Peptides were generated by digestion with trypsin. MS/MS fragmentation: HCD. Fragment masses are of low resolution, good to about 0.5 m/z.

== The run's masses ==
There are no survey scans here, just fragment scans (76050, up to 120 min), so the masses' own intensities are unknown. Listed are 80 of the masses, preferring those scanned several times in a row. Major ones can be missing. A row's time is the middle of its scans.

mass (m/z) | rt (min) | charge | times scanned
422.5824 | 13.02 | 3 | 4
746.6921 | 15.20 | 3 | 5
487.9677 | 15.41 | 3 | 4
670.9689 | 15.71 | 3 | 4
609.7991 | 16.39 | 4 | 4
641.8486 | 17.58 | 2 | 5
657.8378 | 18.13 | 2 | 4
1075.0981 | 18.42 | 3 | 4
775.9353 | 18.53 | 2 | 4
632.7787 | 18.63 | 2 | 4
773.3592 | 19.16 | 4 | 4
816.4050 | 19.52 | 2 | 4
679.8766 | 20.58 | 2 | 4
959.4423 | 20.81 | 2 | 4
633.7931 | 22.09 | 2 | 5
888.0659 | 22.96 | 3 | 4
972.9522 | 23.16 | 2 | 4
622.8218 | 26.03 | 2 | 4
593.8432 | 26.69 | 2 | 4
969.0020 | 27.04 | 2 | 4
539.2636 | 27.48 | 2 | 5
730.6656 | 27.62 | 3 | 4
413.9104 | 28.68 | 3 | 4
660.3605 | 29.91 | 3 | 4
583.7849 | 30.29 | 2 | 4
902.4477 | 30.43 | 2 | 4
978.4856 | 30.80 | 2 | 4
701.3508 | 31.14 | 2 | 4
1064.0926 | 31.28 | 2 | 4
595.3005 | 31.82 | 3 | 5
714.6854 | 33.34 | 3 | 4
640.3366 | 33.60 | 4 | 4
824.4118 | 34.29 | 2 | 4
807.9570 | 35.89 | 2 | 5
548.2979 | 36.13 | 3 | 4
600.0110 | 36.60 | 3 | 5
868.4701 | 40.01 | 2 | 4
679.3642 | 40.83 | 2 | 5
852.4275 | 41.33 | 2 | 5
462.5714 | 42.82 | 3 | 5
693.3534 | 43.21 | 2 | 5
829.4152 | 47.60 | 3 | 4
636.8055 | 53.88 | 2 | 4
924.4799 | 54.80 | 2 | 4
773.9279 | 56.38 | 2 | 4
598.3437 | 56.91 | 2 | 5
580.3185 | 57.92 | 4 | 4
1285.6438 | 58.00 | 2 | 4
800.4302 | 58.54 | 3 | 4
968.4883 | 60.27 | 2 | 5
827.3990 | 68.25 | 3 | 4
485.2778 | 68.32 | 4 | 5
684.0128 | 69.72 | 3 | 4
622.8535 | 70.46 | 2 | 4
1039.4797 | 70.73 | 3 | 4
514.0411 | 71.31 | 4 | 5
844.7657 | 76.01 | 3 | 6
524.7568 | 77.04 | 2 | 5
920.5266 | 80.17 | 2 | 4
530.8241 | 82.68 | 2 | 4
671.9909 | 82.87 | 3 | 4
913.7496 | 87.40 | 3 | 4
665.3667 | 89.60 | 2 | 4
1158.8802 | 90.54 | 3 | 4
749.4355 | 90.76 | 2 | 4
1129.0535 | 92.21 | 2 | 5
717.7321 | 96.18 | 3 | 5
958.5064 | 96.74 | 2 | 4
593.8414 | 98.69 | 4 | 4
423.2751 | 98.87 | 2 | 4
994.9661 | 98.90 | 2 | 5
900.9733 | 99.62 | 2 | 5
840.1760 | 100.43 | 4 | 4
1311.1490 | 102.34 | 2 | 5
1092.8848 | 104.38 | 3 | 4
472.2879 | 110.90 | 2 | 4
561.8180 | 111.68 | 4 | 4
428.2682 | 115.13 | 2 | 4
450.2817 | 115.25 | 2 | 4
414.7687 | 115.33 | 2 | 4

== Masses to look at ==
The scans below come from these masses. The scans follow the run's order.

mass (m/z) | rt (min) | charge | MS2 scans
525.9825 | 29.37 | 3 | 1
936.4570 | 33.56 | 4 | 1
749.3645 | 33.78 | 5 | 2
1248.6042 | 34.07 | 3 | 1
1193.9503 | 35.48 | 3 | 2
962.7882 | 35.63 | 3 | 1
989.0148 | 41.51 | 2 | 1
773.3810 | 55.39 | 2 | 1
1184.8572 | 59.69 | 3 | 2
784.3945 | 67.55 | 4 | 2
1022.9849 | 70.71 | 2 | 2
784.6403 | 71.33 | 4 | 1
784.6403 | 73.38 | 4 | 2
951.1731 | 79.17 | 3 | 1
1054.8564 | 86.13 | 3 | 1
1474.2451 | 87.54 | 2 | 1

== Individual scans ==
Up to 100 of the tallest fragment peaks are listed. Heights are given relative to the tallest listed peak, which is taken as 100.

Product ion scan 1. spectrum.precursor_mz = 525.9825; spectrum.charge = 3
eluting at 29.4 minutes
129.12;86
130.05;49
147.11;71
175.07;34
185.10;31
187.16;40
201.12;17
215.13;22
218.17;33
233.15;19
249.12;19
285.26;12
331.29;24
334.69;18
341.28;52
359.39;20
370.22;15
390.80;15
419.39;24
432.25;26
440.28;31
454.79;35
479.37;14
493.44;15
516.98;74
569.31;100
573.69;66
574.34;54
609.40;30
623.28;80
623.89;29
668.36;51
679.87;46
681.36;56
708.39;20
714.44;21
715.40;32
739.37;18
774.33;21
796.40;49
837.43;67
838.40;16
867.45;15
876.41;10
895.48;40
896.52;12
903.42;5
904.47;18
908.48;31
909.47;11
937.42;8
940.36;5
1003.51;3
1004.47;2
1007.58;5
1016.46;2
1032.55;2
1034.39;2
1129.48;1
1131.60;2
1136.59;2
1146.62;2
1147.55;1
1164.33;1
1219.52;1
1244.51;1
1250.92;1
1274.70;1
Matches:
1. RAVLEVAGVHNVLAK: high, 99%
Fragment assignments:
147.11 → y1
218.17 → y2
331.29 → y3
681.36 → y6
341.28 → y6²⁺
390.80 → y7²⁺
837.43 → y8
419.39 → y8²⁺
908.48 → y9
454.79 → y9²⁺
1007.58 → y10
1136.59 → y11
440.28 → b4
569.31 → b5
285.26 → b5²⁺
668.36 → b6
334.69 → b6²⁺
739.37 → b7
370.22 → b7²⁺
796.40 → b8
895.48 → b9
1032.55 → b10
516.98 → b10²⁺
1146.62 → b11
573.69 → b11²⁺
623.28 → b12²⁺
679.87 → b13²⁺
715.40 → b14²⁺
201.12 → y2-NH3
129.12 → a1
838.40 → y8 iso1
896.52 → b9 iso1
909.47 → y9 iso1
1147.55 → b11 iso1

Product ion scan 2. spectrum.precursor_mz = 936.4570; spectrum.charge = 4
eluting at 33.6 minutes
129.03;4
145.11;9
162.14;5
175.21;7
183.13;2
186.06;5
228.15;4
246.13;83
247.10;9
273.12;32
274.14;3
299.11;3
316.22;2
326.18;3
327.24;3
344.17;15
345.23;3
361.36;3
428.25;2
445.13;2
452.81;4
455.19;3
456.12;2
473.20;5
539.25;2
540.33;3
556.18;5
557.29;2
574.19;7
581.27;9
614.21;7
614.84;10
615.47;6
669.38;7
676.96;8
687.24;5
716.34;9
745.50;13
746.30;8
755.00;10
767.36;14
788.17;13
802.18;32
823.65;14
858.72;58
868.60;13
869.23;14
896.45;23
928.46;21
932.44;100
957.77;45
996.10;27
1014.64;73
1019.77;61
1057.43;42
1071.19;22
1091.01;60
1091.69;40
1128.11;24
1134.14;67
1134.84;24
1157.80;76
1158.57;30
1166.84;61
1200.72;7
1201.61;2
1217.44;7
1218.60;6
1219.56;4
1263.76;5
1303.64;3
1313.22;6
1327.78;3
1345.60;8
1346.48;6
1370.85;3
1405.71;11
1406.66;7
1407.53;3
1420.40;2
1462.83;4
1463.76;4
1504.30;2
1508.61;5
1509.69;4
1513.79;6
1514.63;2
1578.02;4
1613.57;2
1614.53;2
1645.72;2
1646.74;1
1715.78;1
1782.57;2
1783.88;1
Matches:
1. SGQAETLADHEGRHLLPSVVHYQQQGHSVGYDAR: high, 99%
Fragment assignments:
175.21 → y1
246.13 → y2
361.36 → y3
581.27 → y5
767.36 → y7
452.81 → y8²⁺
1217.44 → y11
1345.60 → y12
1508.61 → y13
755.00 → y13²⁺
1645.72 → y14
823.65 → y14²⁺
1014.64 → y18²⁺
1071.19 → y19²⁺
869.23 → y23³⁺
957.77 → y25³⁺
996.10 → y26³⁺
1019.77 → y27³⁺
1057.43 → y28³⁺
1091.01 → y29³⁺
1134.14 → y30³⁺
1157.80 → y31³⁺
145.11 → b2
273.12 → b3
473.20 → b5
574.19 → b6
687.24 → b7
745.50 → b14²⁺
802.18 → b15²⁺
1715.78 → b16
858.72 → b16²⁺
1263.76 → b23²⁺
928.46 → b25³⁺
1420.40 → b26²⁺
1166.84 → b32³⁺
228.15 → y2-H2O
326.18 → b4-H2O
327.24 → b4-NH3
455.19 → b5-H2O
556.18 → b6-H2O
669.38 → b7-H2O
676.96 → b13²⁺ or y18³⁺
1218.60 → y11 iso1
1346.48 → y12 iso1
1509.69 → y13 iso1
1646.74 → y14 iso1

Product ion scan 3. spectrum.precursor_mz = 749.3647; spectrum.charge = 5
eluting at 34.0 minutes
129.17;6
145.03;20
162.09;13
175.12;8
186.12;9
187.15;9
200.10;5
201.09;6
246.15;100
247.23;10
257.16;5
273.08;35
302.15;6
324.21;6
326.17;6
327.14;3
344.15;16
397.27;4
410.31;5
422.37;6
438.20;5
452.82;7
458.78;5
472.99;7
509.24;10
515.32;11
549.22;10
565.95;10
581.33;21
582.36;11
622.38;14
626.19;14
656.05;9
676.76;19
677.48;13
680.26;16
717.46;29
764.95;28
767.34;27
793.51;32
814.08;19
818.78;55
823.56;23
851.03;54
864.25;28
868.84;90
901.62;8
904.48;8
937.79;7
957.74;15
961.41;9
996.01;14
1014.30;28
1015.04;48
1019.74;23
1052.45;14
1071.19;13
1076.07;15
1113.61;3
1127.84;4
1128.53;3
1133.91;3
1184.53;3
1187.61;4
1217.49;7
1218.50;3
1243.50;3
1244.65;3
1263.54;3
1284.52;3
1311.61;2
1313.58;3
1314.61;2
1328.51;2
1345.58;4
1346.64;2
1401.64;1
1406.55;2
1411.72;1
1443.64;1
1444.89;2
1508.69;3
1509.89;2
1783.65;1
Same neutral mass as scan 2, at another charge and at about the same time. Recurring here: that scan's y13, y14²⁺, y18²⁺, y19²⁺, y23³⁺, y26³⁺, y27³⁺ and y30³⁺.
Matches:
1. SGQAETLADHEGRHLLPSVVHYQQQGHSVGYDAR: high, 99%
Fragment assignments:
175.12 → y1
246.15 → y2
581.33 → y5
680.26 → y6
767.34 → y7
904.48 → y8
452.82 → y8²⁺
961.41 → y9
1217.49 → y11
1345.58 → y12
1508.69 → y13
823.56 → y14²⁺
1014.30 → y18²⁺
1071.19 → y19²⁺
868.84 → y23³⁺
996.01 → y26³⁺
1019.74 → y27³⁺
1133.91 → y30³⁺
145.03 → b2
273.08 → b3
344.15 → b4
1263.54 → b23²⁺
326.17 → b4-H2O
676.76 → b13²⁺ or y18³⁺
1218.50 → y11 iso1
1346.64 → y12 iso1
1509.89 → y13 iso1

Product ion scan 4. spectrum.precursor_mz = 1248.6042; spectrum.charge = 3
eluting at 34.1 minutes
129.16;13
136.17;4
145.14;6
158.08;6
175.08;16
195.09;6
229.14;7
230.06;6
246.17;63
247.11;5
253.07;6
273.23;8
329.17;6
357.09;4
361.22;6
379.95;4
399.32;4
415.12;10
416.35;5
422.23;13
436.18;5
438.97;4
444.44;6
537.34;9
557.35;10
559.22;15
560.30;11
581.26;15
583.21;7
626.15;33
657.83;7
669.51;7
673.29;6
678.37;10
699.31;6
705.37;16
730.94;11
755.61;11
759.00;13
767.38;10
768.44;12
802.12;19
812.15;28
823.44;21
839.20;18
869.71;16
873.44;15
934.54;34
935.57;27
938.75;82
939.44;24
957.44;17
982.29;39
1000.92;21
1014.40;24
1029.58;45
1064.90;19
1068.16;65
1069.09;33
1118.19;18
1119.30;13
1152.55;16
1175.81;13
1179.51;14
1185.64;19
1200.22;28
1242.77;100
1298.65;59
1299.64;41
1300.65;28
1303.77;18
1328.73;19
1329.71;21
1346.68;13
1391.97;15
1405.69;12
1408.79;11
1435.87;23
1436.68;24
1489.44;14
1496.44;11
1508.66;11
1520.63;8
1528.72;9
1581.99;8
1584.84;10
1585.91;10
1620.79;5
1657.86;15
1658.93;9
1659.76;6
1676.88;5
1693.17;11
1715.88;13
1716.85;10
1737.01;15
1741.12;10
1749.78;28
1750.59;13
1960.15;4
Matches:
1. SGQAETLADHEGRHLLPSVVHYQQQGHSVGYDAR at M+1: very low, 30%
Fragment assignments:
175.08 → y1
246.17 → y2
361.22 → y3
581.26 → y5
767.38 → y7
673.29 → y12²⁺
1508.66 → y13
823.44 → y14²⁺
1014.40 → y18²⁺
1435.87 → y25²⁺
1528.72 → y27²⁺
145.14 → b2
273.23 → b3
873.44 → b9
802.12 → b15²⁺
1715.88 → b16
1118.19 → b21²⁺
1391.97 → b25²⁺
1581.99 → b29²⁺
1749.78 → b32²⁺
158.08 → y1-NH3
229.14 → y2-NH3
669.51 → b7-H2O
1179.51 → b12-NH3
1584.84 → b15-H2O
136.17 → imm. Y
1585.91 → b15-H2O iso1
1716.85 → b16 iso1

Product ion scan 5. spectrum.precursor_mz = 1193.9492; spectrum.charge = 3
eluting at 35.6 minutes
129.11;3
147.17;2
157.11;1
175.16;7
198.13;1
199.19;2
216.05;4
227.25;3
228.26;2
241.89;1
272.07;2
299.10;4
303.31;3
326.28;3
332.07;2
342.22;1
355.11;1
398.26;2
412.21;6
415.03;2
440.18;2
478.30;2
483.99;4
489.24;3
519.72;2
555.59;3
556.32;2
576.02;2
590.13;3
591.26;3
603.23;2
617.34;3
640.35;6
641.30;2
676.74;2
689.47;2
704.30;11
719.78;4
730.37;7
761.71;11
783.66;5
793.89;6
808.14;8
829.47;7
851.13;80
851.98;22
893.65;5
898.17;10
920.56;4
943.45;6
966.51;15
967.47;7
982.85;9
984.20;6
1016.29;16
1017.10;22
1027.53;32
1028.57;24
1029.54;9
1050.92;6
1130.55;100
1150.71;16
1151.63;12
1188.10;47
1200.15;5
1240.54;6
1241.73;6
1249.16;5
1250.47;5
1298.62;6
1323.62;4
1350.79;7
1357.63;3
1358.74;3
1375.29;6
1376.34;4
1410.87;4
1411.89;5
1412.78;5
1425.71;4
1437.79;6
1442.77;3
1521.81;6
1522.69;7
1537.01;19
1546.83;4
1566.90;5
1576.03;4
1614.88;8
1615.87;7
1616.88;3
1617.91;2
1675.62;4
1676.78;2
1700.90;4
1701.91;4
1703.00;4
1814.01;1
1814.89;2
Matches:
1. NTTIPTK[Carbamyl]HSQVFSTAEDNQSAVTIHVLQGERK: medium, 80%
Fragment assignments:
147.17 → y1
303.31 → y2
489.24 → y4
617.34 → y5
730.37 → y6
829.47 → y7
966.51 → y8
640.35 → y11²⁺
1350.79 → y12
1437.79 → y13
898.17 → y16²⁺
1576.03 → y28²⁺
216.05 → b2
893.65 → b16²⁺
1425.71 → b26²⁺
129.11 → y1-H2O
299.10 → b3-H2O
412.21 → b4-H2O
761.71 → b21-H2O³⁺
982.85 → b27-H2O³⁺ or b27-NH3³⁺
1188.10 → precursor-H2O³⁺
967.47 → y8 iso1

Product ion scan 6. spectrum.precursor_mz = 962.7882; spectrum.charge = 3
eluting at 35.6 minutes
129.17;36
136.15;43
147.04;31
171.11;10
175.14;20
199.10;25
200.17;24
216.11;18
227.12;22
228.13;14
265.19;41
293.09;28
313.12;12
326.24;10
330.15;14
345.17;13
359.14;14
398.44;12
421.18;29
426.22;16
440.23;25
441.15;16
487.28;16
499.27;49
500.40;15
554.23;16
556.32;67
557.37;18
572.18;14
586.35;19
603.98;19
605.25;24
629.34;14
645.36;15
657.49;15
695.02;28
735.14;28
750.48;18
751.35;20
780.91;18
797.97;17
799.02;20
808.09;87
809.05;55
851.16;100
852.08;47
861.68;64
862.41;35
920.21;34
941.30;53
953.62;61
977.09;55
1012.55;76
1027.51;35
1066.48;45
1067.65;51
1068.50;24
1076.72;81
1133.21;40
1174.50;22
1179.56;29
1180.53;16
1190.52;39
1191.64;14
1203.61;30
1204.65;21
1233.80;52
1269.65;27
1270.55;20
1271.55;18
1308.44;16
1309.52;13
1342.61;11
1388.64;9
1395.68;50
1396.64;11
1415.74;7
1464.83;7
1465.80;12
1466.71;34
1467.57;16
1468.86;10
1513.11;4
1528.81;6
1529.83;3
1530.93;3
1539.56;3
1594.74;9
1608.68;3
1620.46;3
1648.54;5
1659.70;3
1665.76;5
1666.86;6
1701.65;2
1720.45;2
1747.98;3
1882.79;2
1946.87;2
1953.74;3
Matches:
1. YEQSNLQAASEAQASELTTNGHGPPASK: high, 99%
Fragment assignments:
147.04 → y1
499.27 → y5
556.32 → y6
750.48 → y8
1066.48 → y11
1179.56 → y12
1395.68 → y14
1466.71 → y15
1594.74 → y16
797.97 → y16²⁺
1665.76 → y17
941.30 → y19²⁺
977.09 → y20²⁺
1012.55 → y21²⁺
1076.72 → y22²⁺
1133.21 → y23²⁺
1190.52 → y24²⁺
1233.80 → y25²⁺
293.09 → b2
421.18 → b3
129.17 → y1-H2O
216.11 → y2-H2O
1067.65 → y22-H2O²⁺
605.25 → b5-NH3
1203.61 → b11-H2O
780.91 → b15-H2O²⁺
265.19 → a2
136.15 → imm. Y
500.40 → y5 iso1
557.37 → y6 iso1
1180.53 → y12 iso1
1204.65 → b11-H2O iso1
1396.64 → y14 iso1
1467.57 → y15 iso1
1666.86 → y17 iso1

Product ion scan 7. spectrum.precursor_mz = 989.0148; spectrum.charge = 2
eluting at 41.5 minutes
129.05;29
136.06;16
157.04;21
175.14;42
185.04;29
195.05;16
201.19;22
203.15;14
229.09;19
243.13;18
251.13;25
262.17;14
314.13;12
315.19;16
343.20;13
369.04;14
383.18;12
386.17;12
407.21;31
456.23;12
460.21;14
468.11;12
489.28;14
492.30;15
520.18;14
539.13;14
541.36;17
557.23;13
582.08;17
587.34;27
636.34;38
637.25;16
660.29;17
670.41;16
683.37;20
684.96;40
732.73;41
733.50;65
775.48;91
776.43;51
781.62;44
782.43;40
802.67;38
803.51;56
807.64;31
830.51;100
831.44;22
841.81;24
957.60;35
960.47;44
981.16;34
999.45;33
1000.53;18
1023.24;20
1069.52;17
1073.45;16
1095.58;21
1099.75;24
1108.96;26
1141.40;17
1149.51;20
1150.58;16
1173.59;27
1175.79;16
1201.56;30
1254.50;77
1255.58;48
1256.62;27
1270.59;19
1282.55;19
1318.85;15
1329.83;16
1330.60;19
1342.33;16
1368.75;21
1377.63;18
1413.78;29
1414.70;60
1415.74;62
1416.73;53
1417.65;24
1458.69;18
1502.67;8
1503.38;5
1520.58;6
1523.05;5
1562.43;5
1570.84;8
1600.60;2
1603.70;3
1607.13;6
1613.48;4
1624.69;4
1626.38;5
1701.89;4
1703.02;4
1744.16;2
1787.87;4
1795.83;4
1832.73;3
Matches:
1. FMQLQQQISAERLQEK: fairly high, 90%
Fragment assignments:
802.67 → y6
960.47 → y8
1073.45 → y9
1201.56 → y10
1329.83 → y11
1570.84 → y13
407.21 → b3
520.18 → b4
1175.79 → b10
1701.89 → b14
129.05 → y1-H2O
386.17 → y3-H2O
999.45 → b8-H2O
251.13 → a2
492.30 → a4
1703.02 → b14 iso1

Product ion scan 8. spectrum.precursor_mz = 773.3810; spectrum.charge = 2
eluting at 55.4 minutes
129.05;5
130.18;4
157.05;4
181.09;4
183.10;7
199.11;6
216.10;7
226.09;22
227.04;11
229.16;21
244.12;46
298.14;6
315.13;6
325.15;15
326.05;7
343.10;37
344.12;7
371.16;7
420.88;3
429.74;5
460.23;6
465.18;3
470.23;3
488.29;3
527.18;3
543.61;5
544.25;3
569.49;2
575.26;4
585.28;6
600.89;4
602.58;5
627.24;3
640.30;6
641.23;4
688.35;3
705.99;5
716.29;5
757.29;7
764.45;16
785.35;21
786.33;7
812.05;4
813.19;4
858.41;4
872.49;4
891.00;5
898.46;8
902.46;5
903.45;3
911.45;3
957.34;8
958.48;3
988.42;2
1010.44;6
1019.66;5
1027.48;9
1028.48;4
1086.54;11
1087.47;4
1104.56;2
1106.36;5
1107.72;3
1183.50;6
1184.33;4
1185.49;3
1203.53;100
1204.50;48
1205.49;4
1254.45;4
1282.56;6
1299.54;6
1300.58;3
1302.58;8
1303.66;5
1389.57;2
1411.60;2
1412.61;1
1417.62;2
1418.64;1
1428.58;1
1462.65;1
Matches:
1. QDVPSFRPGDTVEV: high, 99%
Fragment assignments:
716.29 → y7
872.49 → y8
1106.36 → y10
1203.53 → y11
1302.58 → y12
1417.62 → y13
244.12 → b2
343.10 → b3
527.18 → b5
1299.54 → b12
1428.58 → b13
229.16 → y2-H2O
544.25 → y5-H2O
226.09 → b2-H2O
325.15 → b3-H2O
1183.50 → b11-NH3
1282.56 → b12-NH3
1411.60 → b13-NH3
216.10 → a2
315.13 → a3
764.45 → precursor-H2O²⁺
1184.33 → b11-NH3 iso1
1204.50 → y11 iso1
1300.58 → b12 iso1
1303.66 → y12 iso1
1412.61 → b13-NH3 iso1
1418.64 → y13 iso1

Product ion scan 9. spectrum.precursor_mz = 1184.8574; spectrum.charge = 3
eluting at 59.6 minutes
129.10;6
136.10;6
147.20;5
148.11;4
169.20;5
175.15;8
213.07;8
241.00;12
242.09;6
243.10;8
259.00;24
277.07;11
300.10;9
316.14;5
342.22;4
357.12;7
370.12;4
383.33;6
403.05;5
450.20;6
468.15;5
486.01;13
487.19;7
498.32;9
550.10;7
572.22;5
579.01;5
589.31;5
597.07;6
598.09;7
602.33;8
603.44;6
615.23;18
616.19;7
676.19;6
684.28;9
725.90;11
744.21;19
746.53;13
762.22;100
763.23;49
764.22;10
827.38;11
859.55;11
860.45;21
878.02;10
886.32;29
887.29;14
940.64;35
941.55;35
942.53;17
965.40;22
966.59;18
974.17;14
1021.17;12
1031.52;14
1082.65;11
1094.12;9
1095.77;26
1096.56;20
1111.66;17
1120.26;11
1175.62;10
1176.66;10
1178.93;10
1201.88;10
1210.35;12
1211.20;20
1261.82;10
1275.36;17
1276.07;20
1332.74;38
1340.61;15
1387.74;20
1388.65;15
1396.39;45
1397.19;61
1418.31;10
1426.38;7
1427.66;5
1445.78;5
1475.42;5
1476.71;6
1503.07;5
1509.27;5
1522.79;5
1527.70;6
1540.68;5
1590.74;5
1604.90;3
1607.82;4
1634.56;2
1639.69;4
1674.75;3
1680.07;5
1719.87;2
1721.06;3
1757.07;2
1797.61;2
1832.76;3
Matches:
1. LIRDGEAMPIEN[Deamidated]HLQLNDETEENQPDSGEEE: medium, 70%
2. LIRDGEAMPIENHLQLN[Deamidated]DETEENQPDSGEEE: very low, 20%
Localization is not certain.
Fragment assignments (first sequence):
277.07 → y2
550.10 → y5
762.22 → y7
383.33 → b3
498.32 → b4
684.28 → b6
886.32 → b8
1340.61 → b12
1590.74 → b14
1095.77 → b19²⁺
1210.35 → b21²⁺
1275.36 → b22²⁺
1396.39 → b24²⁺
259.00 → y2-H2O
744.21 → y7-H2O
1475.42 → y13-NH3
965.40 → b9-H2O
1178.93 → precursor-H2O³⁺
763.23 → y7 iso1
887.29 → b8 iso1

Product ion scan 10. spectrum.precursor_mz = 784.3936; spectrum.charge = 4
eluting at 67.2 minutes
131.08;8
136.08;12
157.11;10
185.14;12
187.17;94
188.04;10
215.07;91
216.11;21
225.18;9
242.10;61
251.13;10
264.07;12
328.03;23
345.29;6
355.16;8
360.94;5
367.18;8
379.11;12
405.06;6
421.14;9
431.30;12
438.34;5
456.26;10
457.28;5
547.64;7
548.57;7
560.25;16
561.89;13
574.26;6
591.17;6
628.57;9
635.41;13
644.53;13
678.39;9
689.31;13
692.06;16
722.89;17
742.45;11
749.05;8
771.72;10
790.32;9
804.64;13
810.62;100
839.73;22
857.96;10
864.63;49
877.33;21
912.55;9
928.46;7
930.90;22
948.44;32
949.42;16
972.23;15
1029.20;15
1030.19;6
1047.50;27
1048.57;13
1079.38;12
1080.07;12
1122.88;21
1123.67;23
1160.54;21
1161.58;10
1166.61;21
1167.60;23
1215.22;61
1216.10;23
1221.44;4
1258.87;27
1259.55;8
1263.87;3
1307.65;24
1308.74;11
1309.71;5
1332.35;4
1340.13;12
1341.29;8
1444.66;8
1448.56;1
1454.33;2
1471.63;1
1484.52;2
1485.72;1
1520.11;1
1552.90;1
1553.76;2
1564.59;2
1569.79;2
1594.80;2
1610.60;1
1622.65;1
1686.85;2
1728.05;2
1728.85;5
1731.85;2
Matches:
1. TLLQYSPSSTNSQPWHFIVASTEEGKAR: high, 99%
Fragment assignments:
431.30 → y4
560.25 → y5
689.31 → y6
345.29 → y6²⁺
790.32 → y7
877.33 → y8
948.44 → y9
1047.50 → y10
1160.54 → y11
1307.65 → y12
1444.66 → y13
722.89 → y13²⁺
864.63 → y15²⁺
928.46 → y16²⁺
972.23 → y17²⁺
1029.20 → y18²⁺
1079.38 → y19²⁺
1122.88 → y20²⁺
749.05 → y20³⁺
1166.61 → y21²⁺
1215.22 → y22²⁺
810.62 → y22³⁺
1258.87 → y23²⁺
839.73 → y23³⁺
1340.13 → y24²⁺
215.07 → b2
328.03 → b3
456.26 → b4
157.11 → y1-H2O
438.34 → b4-H2O
187.17 → a2
136.08 → imm. Y
949.42 → y9 iso1
1048.57 → y10 iso1
1161.58 → y11 iso1
1308.74 → y12 iso1

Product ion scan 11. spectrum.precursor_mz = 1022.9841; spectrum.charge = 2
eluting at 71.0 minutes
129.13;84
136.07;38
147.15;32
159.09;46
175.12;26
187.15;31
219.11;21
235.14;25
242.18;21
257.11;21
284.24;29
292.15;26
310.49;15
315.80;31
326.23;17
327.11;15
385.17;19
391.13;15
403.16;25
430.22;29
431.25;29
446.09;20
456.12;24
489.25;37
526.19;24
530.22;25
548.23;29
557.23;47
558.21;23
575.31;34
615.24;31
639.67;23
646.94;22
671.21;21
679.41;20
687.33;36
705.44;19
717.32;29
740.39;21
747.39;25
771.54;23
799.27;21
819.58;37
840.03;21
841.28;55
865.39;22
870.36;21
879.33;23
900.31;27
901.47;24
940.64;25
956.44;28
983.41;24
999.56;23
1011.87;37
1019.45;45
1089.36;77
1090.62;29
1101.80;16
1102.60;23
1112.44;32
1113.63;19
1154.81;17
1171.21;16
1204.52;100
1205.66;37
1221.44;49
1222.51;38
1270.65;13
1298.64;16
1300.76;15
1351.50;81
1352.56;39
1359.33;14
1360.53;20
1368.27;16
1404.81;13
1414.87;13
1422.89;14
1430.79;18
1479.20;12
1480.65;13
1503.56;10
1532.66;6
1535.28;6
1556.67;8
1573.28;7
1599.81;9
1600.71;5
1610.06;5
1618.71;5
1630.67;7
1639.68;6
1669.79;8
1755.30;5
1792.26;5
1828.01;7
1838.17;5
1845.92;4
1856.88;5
Matches:
1. SVESYKFN[Deamidated]GWELDINSR: high, 98%
Fragment assignments:
175.12 → y1
489.25 → y4
717.32 → y6
1089.36 → y9
1204.52 → y10
1351.50 → y11
740.39 → y12²⁺
865.39 → y14²⁺
187.15 → b2
315.80 → b3
403.16 → b4
841.28 → b7
956.44 → b8
1556.67 → b13
1669.79 → b14
385.17 → b4-H2O
548.23 → b5-H2O
136.07 → imm. Y
1205.66 → y10 iso1
1352.56 → y11 iso1

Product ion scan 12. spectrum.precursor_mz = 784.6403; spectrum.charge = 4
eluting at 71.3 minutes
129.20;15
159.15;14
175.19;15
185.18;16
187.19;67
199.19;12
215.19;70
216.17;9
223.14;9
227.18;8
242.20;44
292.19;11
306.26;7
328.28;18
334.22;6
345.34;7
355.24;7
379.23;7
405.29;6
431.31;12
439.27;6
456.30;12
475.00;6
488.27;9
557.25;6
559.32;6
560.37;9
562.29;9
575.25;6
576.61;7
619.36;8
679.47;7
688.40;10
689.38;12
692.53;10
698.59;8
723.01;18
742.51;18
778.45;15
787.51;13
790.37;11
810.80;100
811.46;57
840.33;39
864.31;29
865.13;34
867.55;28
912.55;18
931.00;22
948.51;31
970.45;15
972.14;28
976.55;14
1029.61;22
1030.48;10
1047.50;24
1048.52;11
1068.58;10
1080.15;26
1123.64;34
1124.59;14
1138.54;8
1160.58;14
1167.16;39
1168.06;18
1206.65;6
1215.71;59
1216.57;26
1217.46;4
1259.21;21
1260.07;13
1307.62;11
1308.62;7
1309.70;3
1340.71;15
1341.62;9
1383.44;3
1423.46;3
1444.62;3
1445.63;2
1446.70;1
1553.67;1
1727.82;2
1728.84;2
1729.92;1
Relative to scan 10, the neutral mass is about 0.99 Da heavier. Shared peaks include scan 10's y12, y13, y13²⁺, y15²⁺, y17²⁺, y22²⁺, y22³⁺ and y23²⁺.
Matches:
1. TLLQYSPSSTN[Deamidated]SQPWHFIVASTEEGKAR: medium, 80%
2. TLLQYSPSSTNSQ[Deamidated]PWHFIVASTEEGKAR: very low, 15%
Localization is not certain.
Fragment assignments (first sequence):
175.19 → y1
431.31 → y4
560.37 → y5
689.38 → y6
345.34 → y6²⁺
790.37 → y7
948.51 → y9
475.00 → y9²⁺
1047.50 → y10
1160.58 → y11
1307.62 → y12
1444.62 → y13
723.01 → y13²⁺
1727.82 → y15
864.31 → y15²⁺
972.14 → y17²⁺
1080.15 → y19²⁺
1123.64 → y20²⁺
1167.16 → y21²⁺
778.45 → y21³⁺
1215.71 → y22²⁺
810.80 → y22³⁺
1259.21 → y23²⁺
1340.71 → y24²⁺
215.19 → b2
328.28 → b3
456.30 → b4
619.36 → b5
1206.65 → y22-H2O²⁺
688.40 → b6-H2O
187.19 → a2
1029.61 → y18²⁺ or y10-H2O
159.15 → imm. W
1048.52 → y10 iso1
1308.62 → y12 iso1
1445.63 → y13 iso1
1728.84 → y15 iso1

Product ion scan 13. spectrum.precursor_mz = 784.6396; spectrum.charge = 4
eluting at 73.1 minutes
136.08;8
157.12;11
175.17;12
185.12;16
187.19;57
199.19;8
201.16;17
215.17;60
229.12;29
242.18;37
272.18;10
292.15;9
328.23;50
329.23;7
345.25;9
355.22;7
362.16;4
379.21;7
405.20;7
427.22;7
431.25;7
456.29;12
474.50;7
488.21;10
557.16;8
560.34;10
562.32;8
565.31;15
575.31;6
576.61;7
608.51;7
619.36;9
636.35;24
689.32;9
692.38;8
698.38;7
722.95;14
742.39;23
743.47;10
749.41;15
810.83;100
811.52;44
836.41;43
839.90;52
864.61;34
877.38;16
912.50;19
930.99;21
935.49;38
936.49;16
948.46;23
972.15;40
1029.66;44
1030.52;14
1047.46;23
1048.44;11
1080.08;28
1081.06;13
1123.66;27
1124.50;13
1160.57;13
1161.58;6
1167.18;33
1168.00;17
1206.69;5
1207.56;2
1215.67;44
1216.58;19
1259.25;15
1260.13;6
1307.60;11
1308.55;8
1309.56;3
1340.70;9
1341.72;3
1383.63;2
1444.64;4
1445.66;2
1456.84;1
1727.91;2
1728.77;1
Relative to scan 10, this peptide measures about 0.98 Da heavier. The peaks in common include scan 10's y15²⁺, y17²⁺, y18²⁺, y20³⁺, y22²⁺, y22³⁺, y23²⁺ and y23³⁺.
Matches:
1. TLLQYSPSSTN[Deamidated]SQPWHFIVASTEEGKAR: medium, 80%
2. TLLQYSPSSTNSQ[Deamidated]PWHFIVASTEEGKAR: very low, 15%
Localization is not certain.
Fragment assignments (first sequence):
175.17 → y1
431.25 → y4
560.34 → y5
689.32 → y6
345.25 → y6²⁺
877.38 → y8
948.46 → y9
1047.46 → y10
1160.57 → y11
1307.60 → y12
1444.64 → y13
722.95 → y13²⁺
1727.91 → y15
864.61 → y15²⁺
972.15 → y17²⁺
1029.66 → y18²⁺
1080.08 → y19²⁺
1123.66 → y20²⁺
749.41 → y20³⁺
1167.18 → y21²⁺
1215.67 → y22²⁺
810.83 → y22³⁺
1259.25 → y23²⁺
839.90 → y23³⁺
1340.70 → y24²⁺
215.17 → b2
328.23 → b3
456.29 → b4
619.36 → b5
157.12 → y1-H2O
229.12 → y2-NH3
1206.69 → y22-H2O²⁺
187.19 → a2
136.08 → imm. Y
1048.44 → y10 iso1
1161.58 → y11 iso1
1308.55 → y12 iso1
1728.77 → y15 iso1

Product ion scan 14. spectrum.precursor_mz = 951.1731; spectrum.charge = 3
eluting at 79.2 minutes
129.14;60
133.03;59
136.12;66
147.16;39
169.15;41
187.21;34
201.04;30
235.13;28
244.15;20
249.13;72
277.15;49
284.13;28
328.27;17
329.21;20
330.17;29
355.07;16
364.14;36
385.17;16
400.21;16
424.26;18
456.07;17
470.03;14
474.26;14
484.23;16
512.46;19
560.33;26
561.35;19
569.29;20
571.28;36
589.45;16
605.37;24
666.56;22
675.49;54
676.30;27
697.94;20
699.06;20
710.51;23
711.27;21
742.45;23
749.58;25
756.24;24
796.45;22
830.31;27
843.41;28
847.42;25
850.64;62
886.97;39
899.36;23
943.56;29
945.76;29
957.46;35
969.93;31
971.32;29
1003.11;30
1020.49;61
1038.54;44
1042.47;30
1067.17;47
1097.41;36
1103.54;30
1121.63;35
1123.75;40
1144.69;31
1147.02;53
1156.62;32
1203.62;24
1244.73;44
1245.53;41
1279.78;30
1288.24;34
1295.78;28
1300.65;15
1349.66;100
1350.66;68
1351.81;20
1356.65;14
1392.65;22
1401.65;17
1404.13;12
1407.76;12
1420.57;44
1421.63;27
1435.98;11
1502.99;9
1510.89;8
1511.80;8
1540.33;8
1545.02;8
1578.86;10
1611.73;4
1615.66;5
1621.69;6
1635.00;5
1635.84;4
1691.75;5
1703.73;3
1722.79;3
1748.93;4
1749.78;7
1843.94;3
Matches:
1. YLSPVSAEGAQGGTIAPMTGTIEKVFVK: high, 99%
Fragment assignments:
147.16 → y1
1020.49 → y9
1121.63 → y10
1349.66 → y12
675.49 → y12²⁺
1420.57 → y13
1635.00 → y15
1691.75 → y16
1748.93 → y17
1003.11 → y20²⁺
1147.02 → y23²⁺
1244.73 → y25²⁺
1288.24 → y26²⁺
277.15 → b2
364.14 → b3
560.33 → b5
847.42 → b8
424.26 → b8²⁺
1103.54 → b11
129.14 → y1-H2O
474.26 → y4-H2O
957.46 → b10-H2O
249.13 → a2
830.31 → y25³⁺ or b8-NH3
136.12 → imm. Y
1350.66 → y12 iso1
1421.63 → y13 iso1
1635.84 → y15 iso1

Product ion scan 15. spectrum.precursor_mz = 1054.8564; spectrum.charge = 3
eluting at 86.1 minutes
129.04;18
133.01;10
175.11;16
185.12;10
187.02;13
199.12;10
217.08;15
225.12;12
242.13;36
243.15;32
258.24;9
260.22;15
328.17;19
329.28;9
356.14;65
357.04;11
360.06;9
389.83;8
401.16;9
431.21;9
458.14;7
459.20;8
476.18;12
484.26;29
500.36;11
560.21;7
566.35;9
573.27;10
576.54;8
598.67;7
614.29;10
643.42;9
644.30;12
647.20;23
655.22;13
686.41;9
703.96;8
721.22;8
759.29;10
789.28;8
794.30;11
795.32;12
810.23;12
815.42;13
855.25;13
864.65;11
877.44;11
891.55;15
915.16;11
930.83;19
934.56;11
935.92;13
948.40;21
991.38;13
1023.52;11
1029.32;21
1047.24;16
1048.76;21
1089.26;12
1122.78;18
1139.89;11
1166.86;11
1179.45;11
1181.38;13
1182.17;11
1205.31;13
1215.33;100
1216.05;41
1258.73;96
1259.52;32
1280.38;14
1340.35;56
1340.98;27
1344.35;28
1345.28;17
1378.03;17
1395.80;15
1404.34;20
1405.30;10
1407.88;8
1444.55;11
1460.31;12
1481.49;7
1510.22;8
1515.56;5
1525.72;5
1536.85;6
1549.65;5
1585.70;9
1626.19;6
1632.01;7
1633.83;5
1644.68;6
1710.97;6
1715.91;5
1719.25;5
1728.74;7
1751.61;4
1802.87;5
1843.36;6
Against scan 10, the neutral mass is about 28.00 Da heavier. The peaks in common include that scan's y9, y10, y13, y15²⁺, y21²⁺, y22²⁺, y23²⁺ and y24²⁺. Shifted by that mass: scan 10's b3 to 356.14, b4 to 484.26.
Matches:
1. [Formyl]-TLLQYSPSSTNSQPWHFIVASTEEGKAR: fairly high, 90%
Fragment assignments:
175.11 → y1
431.21 → y4
560.21 → y5
877.44 → y8
948.40 → y9
1047.24 → y10
1444.55 → y13
864.65 → y15²⁺
576.54 → y15³⁺
686.41 → y18³⁺
1166.86 → y21²⁺
1215.33 → y22²⁺
1258.73 → y23²⁺
1340.35 → y24²⁺
1404.34 → y25²⁺
356.14 → b3
484.26 → b4
647.20 → b5
225.12 → b2-H2O
1515.56 → b14-NH3
328.17 → a3
1029.32 → y18²⁺ or y10-H2O
357.04 → b3 iso1

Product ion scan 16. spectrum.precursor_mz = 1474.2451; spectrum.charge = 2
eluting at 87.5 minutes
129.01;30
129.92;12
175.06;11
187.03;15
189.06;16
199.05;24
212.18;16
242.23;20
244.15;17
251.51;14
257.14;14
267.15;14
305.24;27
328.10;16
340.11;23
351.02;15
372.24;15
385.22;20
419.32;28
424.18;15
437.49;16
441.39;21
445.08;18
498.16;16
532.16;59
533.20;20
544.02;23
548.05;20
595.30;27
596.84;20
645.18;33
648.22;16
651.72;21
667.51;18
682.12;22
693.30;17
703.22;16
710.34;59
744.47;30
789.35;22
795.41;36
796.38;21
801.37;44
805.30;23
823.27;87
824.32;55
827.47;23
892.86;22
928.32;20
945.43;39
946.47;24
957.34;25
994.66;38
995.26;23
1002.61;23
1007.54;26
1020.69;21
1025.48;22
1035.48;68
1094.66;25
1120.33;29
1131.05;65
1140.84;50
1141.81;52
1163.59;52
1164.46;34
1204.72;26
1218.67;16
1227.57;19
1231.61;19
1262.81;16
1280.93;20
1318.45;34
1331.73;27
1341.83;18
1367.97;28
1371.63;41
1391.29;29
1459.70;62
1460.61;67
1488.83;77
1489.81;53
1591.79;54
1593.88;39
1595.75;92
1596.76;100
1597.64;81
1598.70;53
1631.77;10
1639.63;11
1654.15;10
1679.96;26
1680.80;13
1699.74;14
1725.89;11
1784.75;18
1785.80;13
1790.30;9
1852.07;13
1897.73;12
Matches:
1. KFFGDDLPDQPAQPFEGLGSGVIINASK: high, 99%
Fragment assignments:
305.24 → y3
419.32 → y4
532.16 → y5
645.18 → y6
744.47 → y7
801.37 → y8
945.43 → y10
1488.83 → y15
1784.75 → y18
957.34 → y19²⁺
595.30 → b5
710.34 → b6
823.27 → b7
1035.48 → b9
1163.59 → b10
1331.73 → b12
1459.70 → b13
129.01 → y1-H2O
1227.57 → y13-NH3
693.30 → b6-NH3
805.30 → b7-H2O
795.41 → a7
1007.54 → a9
533.20 → y5 iso1
824.32 → b7 iso1
946.47 → y10 iso1
1164.46 → b10 iso1
1460.61 → b13 iso1
1489.81 → y15 iso1
1785.80 → y18 iso1

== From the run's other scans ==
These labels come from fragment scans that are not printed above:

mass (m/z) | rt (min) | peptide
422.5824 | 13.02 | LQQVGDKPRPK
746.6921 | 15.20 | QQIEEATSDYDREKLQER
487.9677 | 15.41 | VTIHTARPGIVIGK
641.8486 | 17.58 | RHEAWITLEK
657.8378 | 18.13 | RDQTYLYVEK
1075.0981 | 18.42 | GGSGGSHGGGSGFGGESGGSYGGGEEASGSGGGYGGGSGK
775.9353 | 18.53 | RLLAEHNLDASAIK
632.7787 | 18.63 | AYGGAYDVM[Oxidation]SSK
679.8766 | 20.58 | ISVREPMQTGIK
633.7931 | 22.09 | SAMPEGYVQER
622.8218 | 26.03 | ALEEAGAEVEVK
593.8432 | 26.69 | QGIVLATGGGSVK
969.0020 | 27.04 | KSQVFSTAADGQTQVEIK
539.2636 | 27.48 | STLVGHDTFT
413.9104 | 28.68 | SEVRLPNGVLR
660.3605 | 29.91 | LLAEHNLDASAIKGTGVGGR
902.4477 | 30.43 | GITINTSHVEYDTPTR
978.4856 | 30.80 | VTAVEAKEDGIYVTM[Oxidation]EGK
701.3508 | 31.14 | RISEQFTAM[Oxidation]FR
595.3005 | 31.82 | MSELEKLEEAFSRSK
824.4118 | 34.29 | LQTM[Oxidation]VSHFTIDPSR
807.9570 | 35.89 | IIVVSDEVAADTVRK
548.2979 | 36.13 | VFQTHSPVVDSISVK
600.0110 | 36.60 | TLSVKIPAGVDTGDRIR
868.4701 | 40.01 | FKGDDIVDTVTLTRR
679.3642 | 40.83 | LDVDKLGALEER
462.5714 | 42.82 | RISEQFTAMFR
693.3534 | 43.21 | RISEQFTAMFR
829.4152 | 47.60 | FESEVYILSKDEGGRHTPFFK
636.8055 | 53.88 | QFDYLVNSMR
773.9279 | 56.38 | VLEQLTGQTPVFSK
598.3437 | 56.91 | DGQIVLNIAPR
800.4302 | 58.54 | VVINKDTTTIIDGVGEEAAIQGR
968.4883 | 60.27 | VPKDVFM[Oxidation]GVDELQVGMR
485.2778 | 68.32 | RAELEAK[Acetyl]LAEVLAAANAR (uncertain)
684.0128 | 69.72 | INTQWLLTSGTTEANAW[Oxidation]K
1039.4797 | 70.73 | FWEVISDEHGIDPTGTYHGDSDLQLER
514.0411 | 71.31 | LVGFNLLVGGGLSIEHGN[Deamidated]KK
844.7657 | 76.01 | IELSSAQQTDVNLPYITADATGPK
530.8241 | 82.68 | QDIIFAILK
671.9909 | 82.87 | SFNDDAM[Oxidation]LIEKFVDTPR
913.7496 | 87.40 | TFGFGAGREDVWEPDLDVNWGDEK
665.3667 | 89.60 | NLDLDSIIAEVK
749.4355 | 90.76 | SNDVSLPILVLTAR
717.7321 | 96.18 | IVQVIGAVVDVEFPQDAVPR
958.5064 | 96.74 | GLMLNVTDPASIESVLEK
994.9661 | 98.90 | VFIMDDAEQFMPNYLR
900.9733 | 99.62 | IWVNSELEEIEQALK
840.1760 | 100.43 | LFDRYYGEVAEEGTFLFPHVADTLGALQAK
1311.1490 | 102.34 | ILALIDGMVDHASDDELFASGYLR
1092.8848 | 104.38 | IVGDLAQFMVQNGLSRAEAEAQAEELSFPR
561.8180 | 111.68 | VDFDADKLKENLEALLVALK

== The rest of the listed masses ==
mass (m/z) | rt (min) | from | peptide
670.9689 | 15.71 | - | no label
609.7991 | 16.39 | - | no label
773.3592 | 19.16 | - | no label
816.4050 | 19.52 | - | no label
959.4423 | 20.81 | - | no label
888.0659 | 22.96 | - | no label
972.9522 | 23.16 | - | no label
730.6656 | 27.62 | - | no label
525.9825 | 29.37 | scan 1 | RAVLEVAGVHNVLAK
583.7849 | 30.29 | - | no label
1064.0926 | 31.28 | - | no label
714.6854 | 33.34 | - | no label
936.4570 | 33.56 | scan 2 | SGQAETLADHEGRHLLPSVVHYQQQGHSVGYDAR
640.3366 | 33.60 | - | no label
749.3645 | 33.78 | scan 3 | SGQAETLADHEGRHLLPSVVHYQQQGHSVGYDAR
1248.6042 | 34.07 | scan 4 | SGQAETLADHEGRHLLPSVVHYQQQGHSVGYDAR at M+1 (only a guess)
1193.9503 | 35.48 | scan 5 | NTTIPTK[Carbamyl]HSQVFSTAEDNQSAVTIHVLQGERK (uncertain)
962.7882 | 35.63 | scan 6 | YEQSNLQAASEAQASELTTNGHGPPASK
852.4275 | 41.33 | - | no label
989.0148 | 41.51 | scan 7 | FMQLQQQISAERLQEK
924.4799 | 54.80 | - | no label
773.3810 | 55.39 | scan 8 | QDVPSFRPGDTVEV
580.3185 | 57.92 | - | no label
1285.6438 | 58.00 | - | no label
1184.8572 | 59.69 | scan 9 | LIRDGEAMPIEN[Deamidated]HLQLNDETEENQPDSGEEE (site uncertain)
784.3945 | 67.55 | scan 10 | TLLQYSPSSTNSQPWHFIVASTEEGKAR
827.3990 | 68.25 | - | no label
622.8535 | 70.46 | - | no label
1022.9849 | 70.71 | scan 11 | SVESYKFN[Deamidated]GWELDINSR
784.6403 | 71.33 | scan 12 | TLLQYSPSSTN[Deamidated]SQPWHFIVASTEEGKAR (site uncertain)
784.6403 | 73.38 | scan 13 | TLLQYSPSSTN[Deamidated]SQPWHFIVASTEEGKAR (site uncertain)
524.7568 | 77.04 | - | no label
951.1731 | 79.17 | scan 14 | YLSPVSAEGAQGGTIAPMTGTIEKVFVK
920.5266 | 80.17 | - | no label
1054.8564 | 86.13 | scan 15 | [Formyl]-TLLQYSPSSTNSQPWHFIVASTEEGKAR
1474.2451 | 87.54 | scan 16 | KFFGDDLPDQPAQPFEGLGSGVIINASK
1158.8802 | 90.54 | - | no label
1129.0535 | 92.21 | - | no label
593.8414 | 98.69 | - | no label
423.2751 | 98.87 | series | likely a PEG-type polymer or detergent, in a series with steps of C2H4O
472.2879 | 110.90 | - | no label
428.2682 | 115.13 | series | likely a PEG-type polymer or detergent, in a series with steps of C2H4O
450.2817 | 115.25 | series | likely a PEG-type polymer or detergent, in a series with steps of C2H4O
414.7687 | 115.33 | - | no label